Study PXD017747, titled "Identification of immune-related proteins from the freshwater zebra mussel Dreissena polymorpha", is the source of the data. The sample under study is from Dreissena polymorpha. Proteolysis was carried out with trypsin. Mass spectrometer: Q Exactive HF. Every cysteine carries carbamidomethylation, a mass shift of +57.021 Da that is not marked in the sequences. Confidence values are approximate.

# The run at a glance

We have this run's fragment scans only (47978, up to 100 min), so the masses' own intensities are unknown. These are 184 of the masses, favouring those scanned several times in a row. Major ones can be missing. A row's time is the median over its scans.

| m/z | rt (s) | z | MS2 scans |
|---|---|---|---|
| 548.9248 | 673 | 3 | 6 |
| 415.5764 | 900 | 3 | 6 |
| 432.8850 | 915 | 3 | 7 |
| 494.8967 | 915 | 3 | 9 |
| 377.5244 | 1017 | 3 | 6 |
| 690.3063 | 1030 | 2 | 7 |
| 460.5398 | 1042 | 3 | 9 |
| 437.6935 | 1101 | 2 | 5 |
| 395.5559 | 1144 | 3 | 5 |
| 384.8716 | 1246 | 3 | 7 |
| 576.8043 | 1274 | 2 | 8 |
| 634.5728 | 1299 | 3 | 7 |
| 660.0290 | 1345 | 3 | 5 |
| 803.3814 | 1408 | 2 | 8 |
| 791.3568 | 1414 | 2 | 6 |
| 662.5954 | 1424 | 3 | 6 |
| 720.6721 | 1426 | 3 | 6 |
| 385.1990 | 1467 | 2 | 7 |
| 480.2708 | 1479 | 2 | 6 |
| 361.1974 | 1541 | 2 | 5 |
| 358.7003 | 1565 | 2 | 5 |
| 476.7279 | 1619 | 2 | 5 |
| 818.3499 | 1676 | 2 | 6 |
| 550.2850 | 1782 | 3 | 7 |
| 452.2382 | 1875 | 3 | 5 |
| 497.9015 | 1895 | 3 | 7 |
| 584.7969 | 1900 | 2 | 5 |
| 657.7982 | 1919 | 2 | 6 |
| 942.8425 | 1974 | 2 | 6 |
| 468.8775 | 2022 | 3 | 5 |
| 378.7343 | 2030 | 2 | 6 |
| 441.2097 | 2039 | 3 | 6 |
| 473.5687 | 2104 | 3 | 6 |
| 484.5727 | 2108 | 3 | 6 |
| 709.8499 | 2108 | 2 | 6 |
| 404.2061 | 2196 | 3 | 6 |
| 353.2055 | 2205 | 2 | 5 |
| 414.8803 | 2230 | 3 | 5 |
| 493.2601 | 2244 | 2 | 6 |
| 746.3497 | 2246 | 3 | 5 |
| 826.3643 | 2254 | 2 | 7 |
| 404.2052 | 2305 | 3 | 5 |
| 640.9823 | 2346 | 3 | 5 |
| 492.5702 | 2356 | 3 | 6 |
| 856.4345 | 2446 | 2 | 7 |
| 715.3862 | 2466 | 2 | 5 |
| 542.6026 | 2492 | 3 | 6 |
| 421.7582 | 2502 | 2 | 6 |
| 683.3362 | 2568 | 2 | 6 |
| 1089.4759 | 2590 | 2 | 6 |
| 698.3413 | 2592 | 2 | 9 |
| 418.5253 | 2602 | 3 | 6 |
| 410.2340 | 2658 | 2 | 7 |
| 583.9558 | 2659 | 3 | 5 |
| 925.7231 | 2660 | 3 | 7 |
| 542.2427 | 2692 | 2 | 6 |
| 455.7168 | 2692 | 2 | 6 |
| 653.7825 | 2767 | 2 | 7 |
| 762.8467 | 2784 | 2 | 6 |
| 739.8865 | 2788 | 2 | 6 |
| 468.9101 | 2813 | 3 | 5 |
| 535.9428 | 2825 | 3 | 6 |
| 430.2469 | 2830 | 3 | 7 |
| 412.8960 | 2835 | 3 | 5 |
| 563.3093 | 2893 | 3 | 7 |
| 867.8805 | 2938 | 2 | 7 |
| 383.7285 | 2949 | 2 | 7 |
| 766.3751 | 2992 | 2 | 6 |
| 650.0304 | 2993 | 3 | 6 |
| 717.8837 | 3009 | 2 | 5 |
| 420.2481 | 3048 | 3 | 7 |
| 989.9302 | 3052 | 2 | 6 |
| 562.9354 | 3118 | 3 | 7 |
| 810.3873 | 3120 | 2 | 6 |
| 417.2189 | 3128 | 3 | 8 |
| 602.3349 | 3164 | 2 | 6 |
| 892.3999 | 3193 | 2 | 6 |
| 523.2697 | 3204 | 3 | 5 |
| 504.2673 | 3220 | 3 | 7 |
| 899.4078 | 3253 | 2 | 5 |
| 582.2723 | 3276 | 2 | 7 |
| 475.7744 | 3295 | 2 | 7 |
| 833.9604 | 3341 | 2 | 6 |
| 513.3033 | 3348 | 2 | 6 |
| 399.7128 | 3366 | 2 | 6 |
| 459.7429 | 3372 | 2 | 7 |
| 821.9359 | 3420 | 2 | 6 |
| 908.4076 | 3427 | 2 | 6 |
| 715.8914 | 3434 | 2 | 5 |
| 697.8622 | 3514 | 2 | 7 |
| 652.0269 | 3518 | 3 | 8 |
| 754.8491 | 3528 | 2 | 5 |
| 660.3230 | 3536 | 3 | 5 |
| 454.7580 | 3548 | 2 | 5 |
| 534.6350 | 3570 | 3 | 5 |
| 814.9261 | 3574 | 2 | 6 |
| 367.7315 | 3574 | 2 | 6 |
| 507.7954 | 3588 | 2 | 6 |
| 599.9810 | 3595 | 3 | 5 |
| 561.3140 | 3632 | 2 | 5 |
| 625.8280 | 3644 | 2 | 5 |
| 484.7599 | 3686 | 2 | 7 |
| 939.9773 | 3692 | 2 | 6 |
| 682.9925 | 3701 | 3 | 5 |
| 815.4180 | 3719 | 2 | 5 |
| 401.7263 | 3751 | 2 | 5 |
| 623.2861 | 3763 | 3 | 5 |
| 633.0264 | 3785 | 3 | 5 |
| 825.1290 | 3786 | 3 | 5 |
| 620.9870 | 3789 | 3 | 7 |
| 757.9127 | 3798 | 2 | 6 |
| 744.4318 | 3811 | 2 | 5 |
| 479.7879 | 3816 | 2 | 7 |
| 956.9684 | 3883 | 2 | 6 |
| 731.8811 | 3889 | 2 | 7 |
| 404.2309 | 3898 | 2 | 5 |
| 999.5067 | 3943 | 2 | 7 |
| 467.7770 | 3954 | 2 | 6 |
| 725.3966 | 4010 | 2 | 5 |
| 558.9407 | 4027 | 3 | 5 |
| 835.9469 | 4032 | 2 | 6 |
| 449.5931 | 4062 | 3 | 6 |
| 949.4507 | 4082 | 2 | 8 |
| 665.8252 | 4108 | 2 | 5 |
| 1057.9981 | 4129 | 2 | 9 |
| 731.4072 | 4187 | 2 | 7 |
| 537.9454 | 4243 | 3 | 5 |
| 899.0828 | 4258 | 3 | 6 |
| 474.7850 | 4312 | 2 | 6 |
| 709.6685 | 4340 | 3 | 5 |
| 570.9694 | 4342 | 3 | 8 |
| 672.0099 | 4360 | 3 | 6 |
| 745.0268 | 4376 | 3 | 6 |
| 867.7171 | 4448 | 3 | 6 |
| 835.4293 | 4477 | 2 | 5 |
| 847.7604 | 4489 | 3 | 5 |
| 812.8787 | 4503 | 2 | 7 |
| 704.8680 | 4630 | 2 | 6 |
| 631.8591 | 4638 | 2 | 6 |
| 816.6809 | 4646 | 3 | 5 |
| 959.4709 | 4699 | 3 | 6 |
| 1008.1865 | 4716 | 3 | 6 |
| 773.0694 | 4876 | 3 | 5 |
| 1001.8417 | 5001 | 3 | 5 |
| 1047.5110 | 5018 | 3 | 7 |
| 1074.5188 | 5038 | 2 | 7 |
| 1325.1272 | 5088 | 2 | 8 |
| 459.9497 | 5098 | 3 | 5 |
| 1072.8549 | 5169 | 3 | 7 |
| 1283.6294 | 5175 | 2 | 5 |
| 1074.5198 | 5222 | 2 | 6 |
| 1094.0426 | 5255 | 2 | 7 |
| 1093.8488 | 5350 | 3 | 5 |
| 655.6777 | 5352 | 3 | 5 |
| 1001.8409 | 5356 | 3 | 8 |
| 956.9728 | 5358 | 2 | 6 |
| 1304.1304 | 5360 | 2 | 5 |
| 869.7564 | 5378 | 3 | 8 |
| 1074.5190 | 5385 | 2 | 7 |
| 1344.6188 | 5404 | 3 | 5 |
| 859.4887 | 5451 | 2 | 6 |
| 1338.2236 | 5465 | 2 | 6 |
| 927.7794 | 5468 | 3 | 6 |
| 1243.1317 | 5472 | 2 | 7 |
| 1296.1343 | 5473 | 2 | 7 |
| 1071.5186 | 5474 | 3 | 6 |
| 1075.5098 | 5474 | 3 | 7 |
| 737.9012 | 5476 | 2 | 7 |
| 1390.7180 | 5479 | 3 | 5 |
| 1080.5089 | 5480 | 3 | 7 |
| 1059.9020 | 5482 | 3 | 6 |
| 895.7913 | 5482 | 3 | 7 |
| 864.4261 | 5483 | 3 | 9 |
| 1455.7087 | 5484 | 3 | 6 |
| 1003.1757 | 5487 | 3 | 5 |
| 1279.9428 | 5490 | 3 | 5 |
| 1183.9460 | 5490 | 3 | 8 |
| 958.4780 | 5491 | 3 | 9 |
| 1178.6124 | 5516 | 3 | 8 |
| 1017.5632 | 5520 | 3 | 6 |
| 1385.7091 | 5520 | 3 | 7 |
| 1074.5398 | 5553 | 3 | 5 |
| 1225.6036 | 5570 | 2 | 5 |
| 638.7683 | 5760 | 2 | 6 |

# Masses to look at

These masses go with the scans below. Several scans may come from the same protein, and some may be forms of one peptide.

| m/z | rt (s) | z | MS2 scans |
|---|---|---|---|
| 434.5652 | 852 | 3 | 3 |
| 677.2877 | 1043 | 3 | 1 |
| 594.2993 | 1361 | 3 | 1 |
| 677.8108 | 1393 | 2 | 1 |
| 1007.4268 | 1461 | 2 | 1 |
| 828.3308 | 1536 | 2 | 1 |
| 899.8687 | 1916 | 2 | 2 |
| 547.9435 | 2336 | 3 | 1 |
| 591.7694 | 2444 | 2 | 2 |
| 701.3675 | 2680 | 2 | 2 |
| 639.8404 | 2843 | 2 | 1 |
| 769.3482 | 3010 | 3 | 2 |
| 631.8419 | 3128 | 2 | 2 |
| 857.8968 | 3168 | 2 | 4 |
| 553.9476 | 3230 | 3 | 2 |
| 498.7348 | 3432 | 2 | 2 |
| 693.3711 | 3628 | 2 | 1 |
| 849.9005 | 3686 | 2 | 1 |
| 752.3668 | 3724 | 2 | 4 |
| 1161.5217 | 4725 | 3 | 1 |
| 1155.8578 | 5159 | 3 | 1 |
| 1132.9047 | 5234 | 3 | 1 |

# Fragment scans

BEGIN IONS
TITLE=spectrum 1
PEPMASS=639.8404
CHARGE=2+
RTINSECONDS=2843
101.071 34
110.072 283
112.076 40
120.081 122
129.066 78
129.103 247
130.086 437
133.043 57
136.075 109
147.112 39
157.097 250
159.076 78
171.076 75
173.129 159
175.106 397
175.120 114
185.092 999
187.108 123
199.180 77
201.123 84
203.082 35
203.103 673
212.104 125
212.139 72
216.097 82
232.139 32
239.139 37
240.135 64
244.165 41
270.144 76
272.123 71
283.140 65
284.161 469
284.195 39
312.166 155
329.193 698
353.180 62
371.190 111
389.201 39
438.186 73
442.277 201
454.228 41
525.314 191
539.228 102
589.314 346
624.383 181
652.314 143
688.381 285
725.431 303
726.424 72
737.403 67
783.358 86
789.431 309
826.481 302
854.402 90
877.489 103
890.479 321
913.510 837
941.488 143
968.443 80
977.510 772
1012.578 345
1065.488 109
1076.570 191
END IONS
Top candidate: TTVSTTVM[+15.9949]IPGR
Assignment confidence: 99%
Peak labels:
int TV-28 173.13
a2 175.11
y1 175.12
b2-18 185.09
int VS 187.11
int TV 201.12
b2 203.10
y2 232.14
b3-18 284.16
y3-17 312.17
y3 329.19
b4-18 371.19
b4 389.20
y4 442.28
y5-64 525.31
y5 589.31
y6-64 624.38
y6 688.38
y7-64 725.43
y7 789.43
y8-64 826.48
y8 890.48
y9-64 913.51
y9 977.51
y10-64 1012.58
y10 1076.57
Probably co-isolated: TNPNAMLTCMK/2 at m/z 640.79, with y1 147.11, b2 216.10, y3 438.19, y4 539.23, y5 652.31, y6 783.36, y9 1065.49

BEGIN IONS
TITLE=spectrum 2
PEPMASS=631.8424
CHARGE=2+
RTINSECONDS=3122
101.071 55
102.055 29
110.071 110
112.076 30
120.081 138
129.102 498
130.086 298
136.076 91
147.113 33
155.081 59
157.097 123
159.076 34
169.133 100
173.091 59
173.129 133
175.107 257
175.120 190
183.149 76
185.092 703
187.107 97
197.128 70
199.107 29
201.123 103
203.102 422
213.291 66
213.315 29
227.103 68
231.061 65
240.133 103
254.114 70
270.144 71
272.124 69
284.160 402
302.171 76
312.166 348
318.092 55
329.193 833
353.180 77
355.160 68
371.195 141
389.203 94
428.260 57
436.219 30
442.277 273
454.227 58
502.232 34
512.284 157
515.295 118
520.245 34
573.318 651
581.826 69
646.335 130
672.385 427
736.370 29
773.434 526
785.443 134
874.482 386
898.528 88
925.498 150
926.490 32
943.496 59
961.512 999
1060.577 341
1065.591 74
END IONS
Relative to scan 1, the neutral mass is about 16.00 Da lighter. Recurring here: scan 1's b2, b4, y1, y3 and y4. Shifted by that mass: scan 1's y5 to 573.32, y6 to 672.39, y7 to 773.43, y8 to 874.48, y9 to 961.51.
Top candidate: TTVSTTVMIPGR
Assignment confidence: 99%
Peak labels:
int PG 155.08
int TV-28 173.13
a2 175.11
y1 175.12
b2-18 185.09
int VS 187.11
int TV 201.12
b2 203.10
b3-18 284.16
b3 302.17
y3-17 312.17
y3 329.19
b4-18 371.20
b4 389.20
y4 442.28
y5 573.32
y6 672.39
y7 773.43
y8 874.48
y9-18 943.50
y9 961.51
y10 1060.58

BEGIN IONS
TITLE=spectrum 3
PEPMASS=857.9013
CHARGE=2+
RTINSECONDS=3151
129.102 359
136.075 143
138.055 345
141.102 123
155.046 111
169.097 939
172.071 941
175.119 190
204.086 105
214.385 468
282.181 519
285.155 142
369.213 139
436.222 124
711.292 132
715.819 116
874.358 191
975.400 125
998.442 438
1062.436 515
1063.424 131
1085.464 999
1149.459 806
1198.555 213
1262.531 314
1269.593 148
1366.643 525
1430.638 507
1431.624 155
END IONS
Top candidate: GNLPALSSTYTQM[+15.9949]CR
Assignment confidence: 99%
Peak labels:
imm. Y 136.08
int PA-28 141.10
b2-17 155.05
int PA 169.10
b2 172.07
y1 175.12
int LPA 282.18
b3 285.16
int PALS 369.21
b5-17 436.22
y5 711.29
y12^2+ 715.82
y6 874.36
y7 975.40
y8-64 998.44
y8 1062.44
y9-64 1085.46
y9 1149.46
y10-64 1198.56
y11-64 1269.59
y12-64 1366.64
y12 1430.64

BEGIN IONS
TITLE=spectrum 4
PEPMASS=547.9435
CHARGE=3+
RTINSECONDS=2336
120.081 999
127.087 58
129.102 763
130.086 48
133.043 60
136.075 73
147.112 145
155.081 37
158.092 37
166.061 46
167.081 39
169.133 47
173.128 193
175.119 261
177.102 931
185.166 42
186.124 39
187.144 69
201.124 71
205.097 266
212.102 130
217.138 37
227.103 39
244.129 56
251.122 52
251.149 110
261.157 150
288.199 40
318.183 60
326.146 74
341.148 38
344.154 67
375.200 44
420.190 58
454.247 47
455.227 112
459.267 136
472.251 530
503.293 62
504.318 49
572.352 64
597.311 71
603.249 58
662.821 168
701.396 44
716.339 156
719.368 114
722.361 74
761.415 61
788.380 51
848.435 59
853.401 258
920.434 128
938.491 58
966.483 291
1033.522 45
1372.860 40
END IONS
Top candidate: GFLMAERDIHPNNK
Assignment confidence: 99%
Peak labels:
imm. F 120.08
y1-18 129.10
y1-17 130.09
y1 147.11
a2 177.10
b2 205.10
int PN 212.10
y2-17 244.13
int IH 251.15
y2 261.16
b3 318.18
int PNN 326.15
y3 375.20
y4-17 455.23
y4 472.25
y10^2+ 597.31
y11^2+ 662.82
y12^2+ 719.37
b7-17 788.38
b8 920.43
b9 1033.52

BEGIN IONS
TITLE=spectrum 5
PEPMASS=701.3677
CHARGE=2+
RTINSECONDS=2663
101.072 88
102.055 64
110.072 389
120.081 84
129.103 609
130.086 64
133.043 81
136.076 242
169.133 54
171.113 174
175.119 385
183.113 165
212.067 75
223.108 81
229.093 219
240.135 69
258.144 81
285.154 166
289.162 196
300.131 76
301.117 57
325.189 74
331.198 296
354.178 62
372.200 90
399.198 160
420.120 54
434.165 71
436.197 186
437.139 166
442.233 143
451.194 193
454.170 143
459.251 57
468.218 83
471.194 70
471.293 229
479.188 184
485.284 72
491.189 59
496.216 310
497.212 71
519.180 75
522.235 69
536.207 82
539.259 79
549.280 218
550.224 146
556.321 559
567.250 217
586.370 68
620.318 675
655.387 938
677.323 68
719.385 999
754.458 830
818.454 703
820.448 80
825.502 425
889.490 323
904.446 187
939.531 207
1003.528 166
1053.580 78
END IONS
Top candidate: IGNNNAVVALM[+15.9949]NR
Assignment confidence: 99%
Peak labels:
b2 171.11
y1 175.12
b3 285.15
y2 289.16
int NNA 300.13
y3-64 372.20
b4 399.20
y3 436.20
y4-64 485.28
b5-17 496.22
y4 549.28
y5-64 556.32
b6-17 567.25
y5 620.32
y6-64 655.39
y6 719.39
y7-64 754.46
y7 818.45
y8 889.49
y9-64 939.53
y9 1003.53
y10-64 1053.58

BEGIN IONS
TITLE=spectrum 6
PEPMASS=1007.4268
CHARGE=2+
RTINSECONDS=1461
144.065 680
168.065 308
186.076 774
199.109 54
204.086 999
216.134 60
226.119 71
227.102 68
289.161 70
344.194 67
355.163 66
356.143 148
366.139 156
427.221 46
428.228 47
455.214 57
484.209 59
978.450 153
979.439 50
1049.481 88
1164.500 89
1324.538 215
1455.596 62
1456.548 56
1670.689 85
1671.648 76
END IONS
Top candidate: SKQTNMCDAGTTNAMNGGR
Assignment confidence: 90%
Peak labels:
b2-17 199.11
b2 216.13
y3 289.16
b3 344.19
y10 978.45
y11 1049.48
y12 1164.50
y13 1324.54
y14 1455.60
y16 1670.69

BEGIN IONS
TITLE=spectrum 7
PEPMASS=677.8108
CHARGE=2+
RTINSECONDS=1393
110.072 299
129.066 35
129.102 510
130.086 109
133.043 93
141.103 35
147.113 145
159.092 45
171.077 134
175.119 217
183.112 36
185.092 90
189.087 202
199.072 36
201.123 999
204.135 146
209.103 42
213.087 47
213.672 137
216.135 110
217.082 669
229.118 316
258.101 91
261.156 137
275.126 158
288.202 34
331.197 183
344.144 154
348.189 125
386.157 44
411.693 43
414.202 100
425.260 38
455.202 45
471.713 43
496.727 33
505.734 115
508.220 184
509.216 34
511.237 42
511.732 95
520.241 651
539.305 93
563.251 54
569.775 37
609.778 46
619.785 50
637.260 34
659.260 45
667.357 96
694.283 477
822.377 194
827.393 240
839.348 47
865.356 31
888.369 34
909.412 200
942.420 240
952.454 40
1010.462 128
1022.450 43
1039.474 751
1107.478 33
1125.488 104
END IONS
Top candidate: TDVPDCQNHIR
Assignment confidence: 99%
Peak labels:
imm. H 110.07
imm. C(cam) 133.04
y1 175.12
a2 189.09
b2-18 199.07
b2 217.08
y2 288.20
y6^2+ 414.20
y3 425.26
y7^2+ 471.71
y8-18^2+ 511.24
y8-17^2+ 511.73
y8^2+ 520.24
y4 539.31
y9^2+ 569.78
y5 667.36
y6 827.39
y7 942.42
y8-17 1022.45
y8 1039.47

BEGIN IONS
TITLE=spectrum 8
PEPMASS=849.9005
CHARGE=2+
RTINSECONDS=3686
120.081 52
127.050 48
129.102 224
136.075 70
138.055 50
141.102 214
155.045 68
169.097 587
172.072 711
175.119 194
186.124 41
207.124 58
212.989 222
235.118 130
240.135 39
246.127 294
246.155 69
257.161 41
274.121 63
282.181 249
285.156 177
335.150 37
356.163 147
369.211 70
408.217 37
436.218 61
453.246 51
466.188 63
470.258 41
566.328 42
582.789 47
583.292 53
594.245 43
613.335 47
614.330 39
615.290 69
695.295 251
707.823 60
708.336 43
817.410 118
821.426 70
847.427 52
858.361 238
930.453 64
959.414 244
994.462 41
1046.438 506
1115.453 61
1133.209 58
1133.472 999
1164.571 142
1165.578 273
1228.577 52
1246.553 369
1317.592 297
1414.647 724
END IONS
Relative to scan 3, the neutral mass is about 16.00 Da lighter. Shared peaks include scan 3's b2, b3 and y1. Shifted by that mass: that scan's y5 to 695.30, y6 to 858.36, y7 to 959.41, y8 to 1046.44, y9 to 1133.47.
Top candidate: GNLPALSSTYTQMCR
Assignment confidence: 99%
Peak labels:
imm. Y 136.08
int PA-28 141.10
b2-17 155.05
int PA 169.10
b2 172.07
y1 175.12
a3 257.16
int LPA 282.18
b3 285.16
y2 335.15
int PALS 369.21
b5-17 436.22
b5 453.25
y3 466.19
b6 566.33
y4 594.25
y5 695.30
y12^2+ 707.82
y6 858.36
y7 959.41
y8 1046.44
y9-18 1115.45
y9 1133.47
y10 1246.55
y11 1317.59
y12 1414.65

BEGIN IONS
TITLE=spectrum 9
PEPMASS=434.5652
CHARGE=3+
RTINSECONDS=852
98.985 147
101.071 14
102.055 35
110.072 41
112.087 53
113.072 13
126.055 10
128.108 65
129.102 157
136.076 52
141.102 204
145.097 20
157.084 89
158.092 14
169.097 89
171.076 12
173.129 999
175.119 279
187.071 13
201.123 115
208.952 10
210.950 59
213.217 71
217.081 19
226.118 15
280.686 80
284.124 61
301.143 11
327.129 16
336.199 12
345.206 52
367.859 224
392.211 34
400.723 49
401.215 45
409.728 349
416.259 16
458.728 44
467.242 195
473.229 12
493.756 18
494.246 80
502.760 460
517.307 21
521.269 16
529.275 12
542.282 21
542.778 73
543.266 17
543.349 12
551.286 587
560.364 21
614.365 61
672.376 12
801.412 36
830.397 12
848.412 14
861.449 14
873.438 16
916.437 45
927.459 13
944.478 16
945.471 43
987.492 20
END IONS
Top candidate: SLPADEETKRR
Assignment confidence: 99%
Peak labels:
imm. E 102.06
imm. R-17 112.09
int PA-28 141.10
y1-17 158.09
int PA 169.10
a2 173.13
y1 175.12
int AD 187.07
b2 201.12
y4^2+ 280.69
int PAD 284.12
y5-18^2+ 336.20
y5^2+ 345.21
y9^3+ 367.86
y6-18^2+ 400.72
y6-17^2+ 401.22
y6^2+ 409.73
y7-17^2+ 458.73
y7^2+ 467.24
y8-18^2+ 493.76
y8-17^2+ 494.25
y8^2+ 502.76
y9-18^2+ 542.28
y9-17^2+ 542.78
y9^2+ 551.29
y4 560.36
y5-17 672.38
y8-17 987.49

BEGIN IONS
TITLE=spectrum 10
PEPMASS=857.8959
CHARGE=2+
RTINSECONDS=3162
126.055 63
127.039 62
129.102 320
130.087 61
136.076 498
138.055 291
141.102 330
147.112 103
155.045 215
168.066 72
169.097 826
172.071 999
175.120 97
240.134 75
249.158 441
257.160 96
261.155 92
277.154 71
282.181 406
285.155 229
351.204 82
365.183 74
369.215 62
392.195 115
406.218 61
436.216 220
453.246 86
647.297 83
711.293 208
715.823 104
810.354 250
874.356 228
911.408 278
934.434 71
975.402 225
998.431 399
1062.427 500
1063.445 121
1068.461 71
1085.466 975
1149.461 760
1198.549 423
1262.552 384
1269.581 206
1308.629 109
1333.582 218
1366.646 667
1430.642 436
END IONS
Same precursor as scan 3 and at about the same time. Recurring here: scan 3's y1, y5, y6, y7, y8, y9, y12 and y12^2+.
Top candidate: GNLPALSSTYTQM[+15.9949]CR
Assignment confidence: 99%
Peak labels:
imm. Y 136.08
int PA-28 141.10
b2-17 155.05
int PA 169.10
b2 172.07
y1 175.12
a3 257.16
int LPA 282.18
b3 285.16
b4-17 365.18
int PALS 369.22
b5-17 436.22
b5 453.25
y5-64 647.30
y5 711.29
y12^2+ 715.82
y6-64 810.35
y6 874.36
y7-64 911.41
y7 975.40
y8-64 998.43
y8 1062.43
y9-64 1085.47
y9 1149.46
y10-64 1198.55
y10 1262.55
y11-64 1269.58
y11 1333.58
y12-64 1366.65
y12 1430.64

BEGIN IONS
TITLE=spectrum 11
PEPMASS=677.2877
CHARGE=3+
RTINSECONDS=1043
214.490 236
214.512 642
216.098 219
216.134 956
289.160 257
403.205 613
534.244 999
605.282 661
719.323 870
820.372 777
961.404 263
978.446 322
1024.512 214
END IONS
Relative to scan 6, this peptide measures about 16.00 Da heavier. Shared peaks include scan 6's b2, y3 and y10.
Top candidate: SKQTNM[+15.9949]CDAGTTNAMNGGR
Assignment confidence: 90%
Peak labels:
int TN 216.10
b2 216.13
y3 289.16
y4 403.21
y5 534.24
y6 605.28
y7 719.32
y8 820.37
y10 978.45

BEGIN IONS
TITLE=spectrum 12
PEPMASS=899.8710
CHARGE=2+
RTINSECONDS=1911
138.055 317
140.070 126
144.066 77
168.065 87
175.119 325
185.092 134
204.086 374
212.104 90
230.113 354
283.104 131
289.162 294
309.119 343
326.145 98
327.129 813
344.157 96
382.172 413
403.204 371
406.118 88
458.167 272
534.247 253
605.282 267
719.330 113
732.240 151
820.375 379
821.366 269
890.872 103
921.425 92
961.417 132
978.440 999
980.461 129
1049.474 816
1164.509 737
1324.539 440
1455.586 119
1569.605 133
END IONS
Against scan 6, the neutral mass is about 215.11 Da lighter. Recurring here: scan 6's y3, y10, y11, y12, y13 and y14.
Top candidate: QTNMCDAGTTNAMNGGR
Assignment confidence: 99%
Peak labels:
y1 175.12
b2-18 212.10
b2 230.11
y3 289.16
b3-18 326.15
b3-17 327.13
b3 344.16
y4 403.20
b4-17 458.17
y5 534.25
y6 605.28
y7 719.33
b6-18 732.24
y8 820.38
parent-18^2+ 890.87
y9 921.43
y10-17 961.42
y10 978.44
y11 1049.47
y12 1164.51
y13 1324.54
y14 1455.59
y15 1569.61

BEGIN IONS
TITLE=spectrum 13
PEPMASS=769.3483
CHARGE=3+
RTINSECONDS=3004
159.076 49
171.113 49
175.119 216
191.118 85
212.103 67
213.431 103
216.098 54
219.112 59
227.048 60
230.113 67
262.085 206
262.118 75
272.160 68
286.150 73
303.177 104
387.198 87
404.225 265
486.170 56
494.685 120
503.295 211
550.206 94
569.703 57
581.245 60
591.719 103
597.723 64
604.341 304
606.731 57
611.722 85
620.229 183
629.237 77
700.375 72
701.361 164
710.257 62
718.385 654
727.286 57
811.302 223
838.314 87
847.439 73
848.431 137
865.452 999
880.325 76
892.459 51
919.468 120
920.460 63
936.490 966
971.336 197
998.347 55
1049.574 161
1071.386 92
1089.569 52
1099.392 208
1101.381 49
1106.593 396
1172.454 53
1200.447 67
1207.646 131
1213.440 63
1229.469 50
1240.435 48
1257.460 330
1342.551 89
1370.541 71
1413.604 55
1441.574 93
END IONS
Top candidate: TCYRDDCQTGLAFNTVTQR
Assignment confidence: 99%
Peak labels:
int TG 159.08
int GL 171.11
y1 175.12
int AF-28 191.12
int QT-18 212.10
int NT 216.10
int AF 219.11
int QT 230.11
b2 262.09
int FN 262.12
int TGL 272.16
y2-17 286.15
y2 303.18
y3-17 387.20
y3 404.23
b7^2+ 486.17
y4 503.30
b4 581.25
b9-18^2+ 591.72
y5 604.34
b10-18^2+ 620.23
b10^2+ 629.24
y6-18 700.38
y6-17 701.36
y6 718.39
b6 811.30
y7-18 847.44
y7-17 848.43
y7 865.45
y8-17 919.47
y8 936.49
b7 971.34
y9 1049.57
y10-17 1089.57
b8 1099.39
y10 1106.59
b9 1200.45
y11 1207.65
a10 1229.47
b10-17 1240.44
b10 1257.46
a11 1342.55
b11 1370.54
b12 1441.57

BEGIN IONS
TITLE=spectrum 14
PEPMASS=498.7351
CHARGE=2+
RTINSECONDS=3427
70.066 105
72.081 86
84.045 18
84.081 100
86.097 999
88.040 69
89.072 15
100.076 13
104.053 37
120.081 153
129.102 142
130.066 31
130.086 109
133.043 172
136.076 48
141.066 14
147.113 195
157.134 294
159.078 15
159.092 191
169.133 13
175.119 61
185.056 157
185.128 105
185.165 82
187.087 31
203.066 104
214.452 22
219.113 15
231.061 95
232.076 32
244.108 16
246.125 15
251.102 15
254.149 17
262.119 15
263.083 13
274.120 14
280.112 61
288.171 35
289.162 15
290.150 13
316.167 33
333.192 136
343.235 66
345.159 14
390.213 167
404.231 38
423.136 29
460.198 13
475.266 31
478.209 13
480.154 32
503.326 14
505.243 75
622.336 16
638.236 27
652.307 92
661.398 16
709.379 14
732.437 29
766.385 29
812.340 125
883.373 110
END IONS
Top candidate: LACFDGWK
Assignment confidence: 99%
Peak labels:
imm. K-17 84.08
imm. L/I 86.10
imm. D 88.04
imm. F 120.08
y1-18 129.10
y1-17 130.09
imm. C(cam) 133.04
y1 147.11
a2 157.13
imm. W 159.09
b2 185.13
int AC 232.08
int GW 244.11
y2-17 316.17
y2 333.19
b3 345.16
y3 390.21
int CFD 423.14
int CFDG 480.15
y4 505.24
y5 652.31
y6 812.34
y7 883.37
Probably co-isolated: DDGSFAAWK/2 at m/z 498.72, with b2 231.06, y3 404.23, y4 475.27, y5 622.34, y7 766.39

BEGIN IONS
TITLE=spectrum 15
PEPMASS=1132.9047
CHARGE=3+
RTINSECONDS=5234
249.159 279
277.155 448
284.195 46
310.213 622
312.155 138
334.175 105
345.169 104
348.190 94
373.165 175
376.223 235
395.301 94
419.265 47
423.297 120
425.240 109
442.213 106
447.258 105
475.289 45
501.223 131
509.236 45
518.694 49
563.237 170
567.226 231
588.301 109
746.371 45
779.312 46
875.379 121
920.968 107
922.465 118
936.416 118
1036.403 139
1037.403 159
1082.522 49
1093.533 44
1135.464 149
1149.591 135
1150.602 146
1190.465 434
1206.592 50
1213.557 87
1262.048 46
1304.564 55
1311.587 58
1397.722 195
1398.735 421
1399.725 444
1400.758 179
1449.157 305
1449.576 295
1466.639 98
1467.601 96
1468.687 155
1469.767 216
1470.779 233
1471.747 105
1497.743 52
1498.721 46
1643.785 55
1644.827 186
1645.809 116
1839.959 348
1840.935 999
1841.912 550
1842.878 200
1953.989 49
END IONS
Top candidate: YLVVAPDVLYVGAM[+15.9949]N[+0.9840]YLYQLNKNDLTCTK via the M+1 peak
Assignment confidence: 45%
Alternatives: YLVVAPDVLYVGAM[+15.9949]NYLYQ[+0.9840]LNKNDLTCTK via the M+1 peak (20%)
Peak labels (first sequence):
a2 249.16
b2 277.16
b3 376.22
b4 475.29
y4 509.24
y18^2+ 1082.52
y9 1093.53
y10 1206.59
y20^2+ 1213.56
y12 1497.74

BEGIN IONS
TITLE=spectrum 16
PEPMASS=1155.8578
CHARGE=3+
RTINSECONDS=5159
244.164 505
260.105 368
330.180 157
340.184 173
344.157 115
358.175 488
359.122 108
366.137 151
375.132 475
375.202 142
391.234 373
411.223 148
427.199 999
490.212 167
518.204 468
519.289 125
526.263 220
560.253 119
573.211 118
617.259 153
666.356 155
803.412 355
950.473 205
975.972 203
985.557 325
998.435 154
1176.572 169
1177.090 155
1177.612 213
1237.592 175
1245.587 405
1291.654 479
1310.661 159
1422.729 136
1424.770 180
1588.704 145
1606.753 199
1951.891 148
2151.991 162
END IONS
Top candidate: [-17.0265]-QFVCVDENPEIAEGSSNANEDGGLFHFQFPK
Assignment confidence: 90%
Peak labels:
y2 244.16
a3 330.18
int PEI 340.18
b3 358.18
int CVD 375.13
int GGLF 375.20
y3 391.23
int PEIA 411.22
a4 490.21
b4 518.20
y4 519.29
y5 666.36
y6 803.41
y7 950.47
y10 1177.61
y14 1606.75
y18 1951.89
y20 2151.99

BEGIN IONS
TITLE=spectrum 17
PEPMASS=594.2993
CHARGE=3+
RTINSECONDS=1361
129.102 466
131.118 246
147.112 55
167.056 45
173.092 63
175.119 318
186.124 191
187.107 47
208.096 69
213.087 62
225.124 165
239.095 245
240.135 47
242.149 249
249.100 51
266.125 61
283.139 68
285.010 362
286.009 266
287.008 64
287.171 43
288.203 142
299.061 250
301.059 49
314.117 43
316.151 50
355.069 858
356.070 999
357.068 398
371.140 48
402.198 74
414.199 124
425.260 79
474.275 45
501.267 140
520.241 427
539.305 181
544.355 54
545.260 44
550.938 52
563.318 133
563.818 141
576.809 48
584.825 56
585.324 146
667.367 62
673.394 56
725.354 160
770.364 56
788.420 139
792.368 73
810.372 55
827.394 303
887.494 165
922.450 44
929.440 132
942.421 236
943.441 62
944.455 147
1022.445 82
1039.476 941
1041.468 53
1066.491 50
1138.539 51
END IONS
Compared with scan 7, the neutral mass is about 426.27 Da heavier. Recurring here: scan 7's y3, y4, y5, y6, y6^2+, y7, y8 and y8^2+.
Top candidate: LQGKTDVPDCQNHIR
Assignment confidence: 99%
Peak labels:
y1 175.12
b2-17 225.12
b2 242.15
int GKT 287.17
y2 288.20
int TDV 316.15
int GKTD 402.20
y6^2+ 414.20
y3 425.26
y8^2+ 520.24
y4 539.31
y5 667.37
y13^2+ 770.36
y6-17 810.37
y6 827.39
y7 942.42
y8-17 1022.45
y8 1039.48
y9 1138.54

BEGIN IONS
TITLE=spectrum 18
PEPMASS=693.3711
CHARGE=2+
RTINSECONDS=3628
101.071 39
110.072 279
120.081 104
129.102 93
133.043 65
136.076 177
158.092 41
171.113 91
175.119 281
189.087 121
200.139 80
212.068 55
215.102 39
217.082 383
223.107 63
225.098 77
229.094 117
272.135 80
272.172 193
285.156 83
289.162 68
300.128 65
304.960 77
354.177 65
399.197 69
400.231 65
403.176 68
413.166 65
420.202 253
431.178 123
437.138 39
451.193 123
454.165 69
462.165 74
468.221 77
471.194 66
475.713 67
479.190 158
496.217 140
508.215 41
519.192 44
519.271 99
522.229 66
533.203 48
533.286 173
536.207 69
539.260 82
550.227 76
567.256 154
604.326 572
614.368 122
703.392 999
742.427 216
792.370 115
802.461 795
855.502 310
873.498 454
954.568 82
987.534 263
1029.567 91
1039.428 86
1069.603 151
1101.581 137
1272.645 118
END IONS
Against scan 5, this peptide measures about 15.99 Da lighter. Shared peaks include that scan's b2, b3, b4, y1 and y2. Moved by the same mass: scan 5's y3 to 420.20, y4 to 533.29, y5 to 604.33, y6 to 703.39, y7 to 802.46.
Top candidate: IGNNNAVVALMNR
Assignment confidence: 99%
Peak labels:
y1-17 158.09
b2 171.11
y1 175.12
int NN 229.09
y2-17 272.14
b3 285.16
y2 289.16
int NNA 300.13
b4 399.20
y3-17 403.18
y3 420.20
b5-17 496.22
y4 533.29
b6-17 567.26
y5 604.33
y6 703.39
y7 802.46
y8 873.50
y9 987.53
y10 1101.58
y12 1272.65

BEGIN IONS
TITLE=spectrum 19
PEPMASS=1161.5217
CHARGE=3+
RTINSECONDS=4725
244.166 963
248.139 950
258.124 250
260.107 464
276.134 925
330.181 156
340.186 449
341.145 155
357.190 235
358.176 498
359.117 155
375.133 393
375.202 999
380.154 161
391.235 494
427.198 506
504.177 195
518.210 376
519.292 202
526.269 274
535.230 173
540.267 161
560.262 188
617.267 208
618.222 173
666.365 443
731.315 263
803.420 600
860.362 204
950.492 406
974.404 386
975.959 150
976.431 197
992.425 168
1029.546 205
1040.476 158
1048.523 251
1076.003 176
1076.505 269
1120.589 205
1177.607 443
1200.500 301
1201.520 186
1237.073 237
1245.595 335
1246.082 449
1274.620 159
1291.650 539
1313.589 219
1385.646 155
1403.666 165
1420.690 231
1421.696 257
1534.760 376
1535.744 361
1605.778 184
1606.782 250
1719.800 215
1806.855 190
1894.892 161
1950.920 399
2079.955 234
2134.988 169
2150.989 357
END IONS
Compared with scan 16, this peptide measures about 16.99 Da heavier. Shared peaks include that scan's y2, y3, y4, y5, y6, y7, y10 and y14.
Top candidate: QFVCVDENPEIAEGSSNANEDGGLFHFQFPK
Assignment confidence: 99%
Peak labels:
y2 244.17
a2 248.14
b2-18 258.12
int VC 260.11
b2 276.13
int PEI 340.19
int ENP 341.15
b3-18 357.19
b3-17 358.18
int DEN 359.12
int CVD 375.13
b3 375.20
y3 391.24
int CVDE 504.18
b4-17 518.21
y4 519.29
b4 535.23
int PEIAE 540.27
int FHFQ 560.26
b5-17 617.27
y5 666.37
b6-18 731.32
y6 803.42
b7-18 860.36
y7 950.49
b8-18 974.40
y18^2+ 976.43
b8 992.43
y20^2+ 1076.51
y9 1120.59
y10 1177.61
b10-18 1200.50
y23-18^2+ 1237.07
y23^2+ 1246.08
y11-18 1274.62
b11-18 1313.59
y12-18 1403.67
y12 1421.70
y13 1535.74
y14 1606.78
y17 1894.89
y20-17 2134.99

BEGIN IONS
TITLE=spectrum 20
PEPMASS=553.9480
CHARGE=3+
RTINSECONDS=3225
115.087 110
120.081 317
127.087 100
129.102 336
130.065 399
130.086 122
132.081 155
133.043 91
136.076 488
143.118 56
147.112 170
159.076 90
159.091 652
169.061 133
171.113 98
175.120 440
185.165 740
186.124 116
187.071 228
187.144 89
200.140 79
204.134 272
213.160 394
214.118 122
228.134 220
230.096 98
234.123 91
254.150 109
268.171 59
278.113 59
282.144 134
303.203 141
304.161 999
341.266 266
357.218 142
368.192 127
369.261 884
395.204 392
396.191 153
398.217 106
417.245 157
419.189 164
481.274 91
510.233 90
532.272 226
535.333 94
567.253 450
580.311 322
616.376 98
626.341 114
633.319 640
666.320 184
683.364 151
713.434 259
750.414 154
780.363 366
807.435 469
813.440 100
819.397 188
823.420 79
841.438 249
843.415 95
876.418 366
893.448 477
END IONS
Top candidate: RIVPCGTGWTLDER
Assignment confidence: 99%
Peak labels:
b2-17^2+ 127.09
imm. C(cam) 133.04
imm. W 159.09
y1 175.12
y2 304.16
a3 341.27
b3 369.26
y3 419.19
y4 532.27
b5 626.34
y5 633.32
b6 683.36
a8 813.44
y6 819.40
b8-18 823.42
b8 841.44
y7 876.42

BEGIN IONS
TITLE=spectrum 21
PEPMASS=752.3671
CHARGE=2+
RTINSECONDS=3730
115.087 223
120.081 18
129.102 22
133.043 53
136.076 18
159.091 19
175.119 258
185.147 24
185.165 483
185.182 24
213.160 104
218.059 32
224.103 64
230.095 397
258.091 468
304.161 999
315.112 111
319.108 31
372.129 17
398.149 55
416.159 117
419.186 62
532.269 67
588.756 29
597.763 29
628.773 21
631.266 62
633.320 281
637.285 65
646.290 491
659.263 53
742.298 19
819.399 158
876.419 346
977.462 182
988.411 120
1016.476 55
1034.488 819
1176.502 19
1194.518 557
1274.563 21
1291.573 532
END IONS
Relative to scan 20, the neutral mass is about 156.10 Da lighter. Shared peaks include that scan's y1, y2, y3, y4, y5, y6 and y7. Moved by the same mass: that scan's b3 to 213.16 (b2 here).
Top candidate: IVPCGTGWTLDER
Assignment confidence: 99%
Peak labels:
imm. C(cam) 133.04
imm. W 159.09
y1 175.12
a2 185.17
b2 213.16
int CG 218.06
int PC-28 230.10
int PC 258.09
y2 304.16
int PCG 315.11
int CGT 319.11
int PCGT 416.16
y3 419.19
y4 532.27
y10-18^2+ 588.76
y10^2+ 597.76
y5 633.32
y11-18^2+ 637.29
y11^2+ 646.29
int PCGTGW 659.26
y6 819.40
y7 876.42
y8 977.46
y9-18 1016.48
y9 1034.49
y10-18 1176.50
y10 1194.52
y11 1291.57

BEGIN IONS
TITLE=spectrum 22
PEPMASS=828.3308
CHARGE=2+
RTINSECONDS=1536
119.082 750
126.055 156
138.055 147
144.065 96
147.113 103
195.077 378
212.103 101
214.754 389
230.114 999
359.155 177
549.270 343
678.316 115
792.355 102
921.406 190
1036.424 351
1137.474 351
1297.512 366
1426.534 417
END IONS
Top candidate: TQECTDENECELK
Assignment confidence: 99%
Peak labels:
y1 147.11
b2-18 212.10
b2 230.11
b3 359.16
y4 549.27
y5 678.32
y6 792.36
y7 921.41
y8 1036.42
y9 1137.47
y10 1297.51

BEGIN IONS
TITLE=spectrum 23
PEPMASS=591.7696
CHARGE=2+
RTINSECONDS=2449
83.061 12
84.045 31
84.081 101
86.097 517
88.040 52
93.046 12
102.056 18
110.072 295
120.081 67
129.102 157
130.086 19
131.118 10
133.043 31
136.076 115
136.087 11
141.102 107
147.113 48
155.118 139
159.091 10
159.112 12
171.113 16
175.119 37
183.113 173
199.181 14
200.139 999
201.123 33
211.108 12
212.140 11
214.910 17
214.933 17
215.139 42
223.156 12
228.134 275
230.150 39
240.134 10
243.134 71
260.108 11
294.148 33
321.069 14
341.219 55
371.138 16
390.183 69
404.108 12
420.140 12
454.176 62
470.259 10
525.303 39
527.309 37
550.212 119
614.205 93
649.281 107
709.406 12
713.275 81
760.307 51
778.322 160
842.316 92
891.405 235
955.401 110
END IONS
Top candidate: NIIEVCCM[+15.9949]K
Assignment confidence: 99%
Peak labels:
imm. E-18 84.05
imm. K-17 84.08
imm. L/I 86.10
imm. E 102.06
y1-18 129.10
y1-17 130.09
imm. C(cam) 133.04
y1 147.11
a2 200.14
b2-17 211.11
int IE-28 215.14
b2 228.13
y2-64 230.15
int IE 243.13
int VC 260.11
y2 294.15
int CC 321.07
b3 341.22
y3 454.18
b4 470.26
y4-64 550.21
y4 614.21
y5-64 649.28
y5 713.28
y6-64 778.32
y6 842.32
y7-64 891.41
y7 955.40

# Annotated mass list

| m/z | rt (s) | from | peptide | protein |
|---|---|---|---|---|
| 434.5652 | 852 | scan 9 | SLPADEETKRR | Sema domain-containing protein (A0A9D4QSU3) |
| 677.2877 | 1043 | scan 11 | SKQTNM[+15.9949]CDAGTTNAMNGGR | EGF-like domain-containing protein (A0A9D4MSG1) |
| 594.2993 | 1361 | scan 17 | LQGKTDVPDCQNHIR | Sema domain-containing protein (A0A9D4QSU3) |
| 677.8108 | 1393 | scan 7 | TDVPDCQNHIR | Sema domain-containing protein (A0A9D4QSU3) |
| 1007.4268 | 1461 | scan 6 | SKQTNMCDAGTTNAMNGGR | EGF-like domain-containing protein (A0A9D4MSG1) |
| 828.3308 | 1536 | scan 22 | TQECTDENECELK | EGF-like domain-containing protein (A0A9D4MSG1) |
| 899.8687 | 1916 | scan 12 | QTNMCDAGTTNAMNGGR | EGF-like domain-containing protein (A0A9D4MSG1) |
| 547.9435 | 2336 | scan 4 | GFLMAERDIHPNNK | Uncharacterized protein (A0A9D4BUP2) |
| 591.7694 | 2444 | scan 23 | NIIEVCCM[+15.9949]K | EGF-like domain-containing protein (A0A9D4MSG1) |
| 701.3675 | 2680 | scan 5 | IGNNNAVVALM[+15.9949]NR | EGF-like domain-containing protein (A0A9D4MSG1) |
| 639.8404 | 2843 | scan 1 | TTVSTTVM[+15.9949]IPGR | Uncharacterized protein (A0A9D4BUP2) |
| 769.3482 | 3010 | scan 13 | TCYRDDCQTGLAFNTVTQR | EGF-like domain-containing protein (A0A9D4MSG1) |
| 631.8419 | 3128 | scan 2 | TTVSTTVMIPGR | Uncharacterized protein (A0A9D4BUP2) |
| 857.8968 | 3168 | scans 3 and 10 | GNLPALSSTYTQM[+15.9949]CR | EGF-like domain-containing protein (A0A9D4MSG1) |
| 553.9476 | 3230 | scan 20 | RIVPCGTGWTLDER | EGF-like domain-containing protein (A0A9D4MSG1) |
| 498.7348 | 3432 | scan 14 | LACFDGWK | Uncharacterized protein (A0A9D4BUP2) |
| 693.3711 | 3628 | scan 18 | IGNNNAVVALMNR | EGF-like domain-containing protein (A0A9D4MSG1) |
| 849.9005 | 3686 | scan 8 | GNLPALSSTYTQMCR | EGF-like domain-containing protein (A0A9D4MSG1) |
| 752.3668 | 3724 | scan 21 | IVPCGTGWTLDER | EGF-like domain-containing protein (A0A9D4MSG1) |
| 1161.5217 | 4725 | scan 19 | QFVCVDENPEIAEGSSNANEDGGLFHFQFPK | Uncharacterized protein (A0A9D4BUP2) |
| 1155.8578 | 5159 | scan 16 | [-17.0265]-QFVCVDENPEIAEGSSNANEDGGLFHFQFPK | Uncharacterized protein (A0A9D4BUP2) |
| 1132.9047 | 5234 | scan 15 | YLVVAPDVLYVGAM[+15.9949]N[+0.9840]YLYQLNKNDLTCTK via the M+1 peak (only a guess) | Sema domain-containing protein (A0A9D4QSU3), if the peptide is right |

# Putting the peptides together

- Scans 1, 2, 4, 14, 16 and 19: 4 peptides of Uncharacterized protein (DPMN_066041, A0A9D4BUP2). These scans cover residues 142-161 and 166-210 of its 233 residues.
- Scans 3, 5, 6, 8, 10, 11, 12, 13, 18, 20, 21, 22 and 23: 9 peptides of EGF-like domain-containing protein (DPMN_004896, A0A9D4MSG1). These scans cover residues 48-90, 210-228, 303-329 and 727-739 of its 903 residues.
- Scans 7, 9 and 17: 3 peptides of Sema domain-containing protein (DPMN_115823, A0A9D4QSU3). These scans cover residues 146-156 and 159-173 of its 292 residues. Scan 15 may belong here too.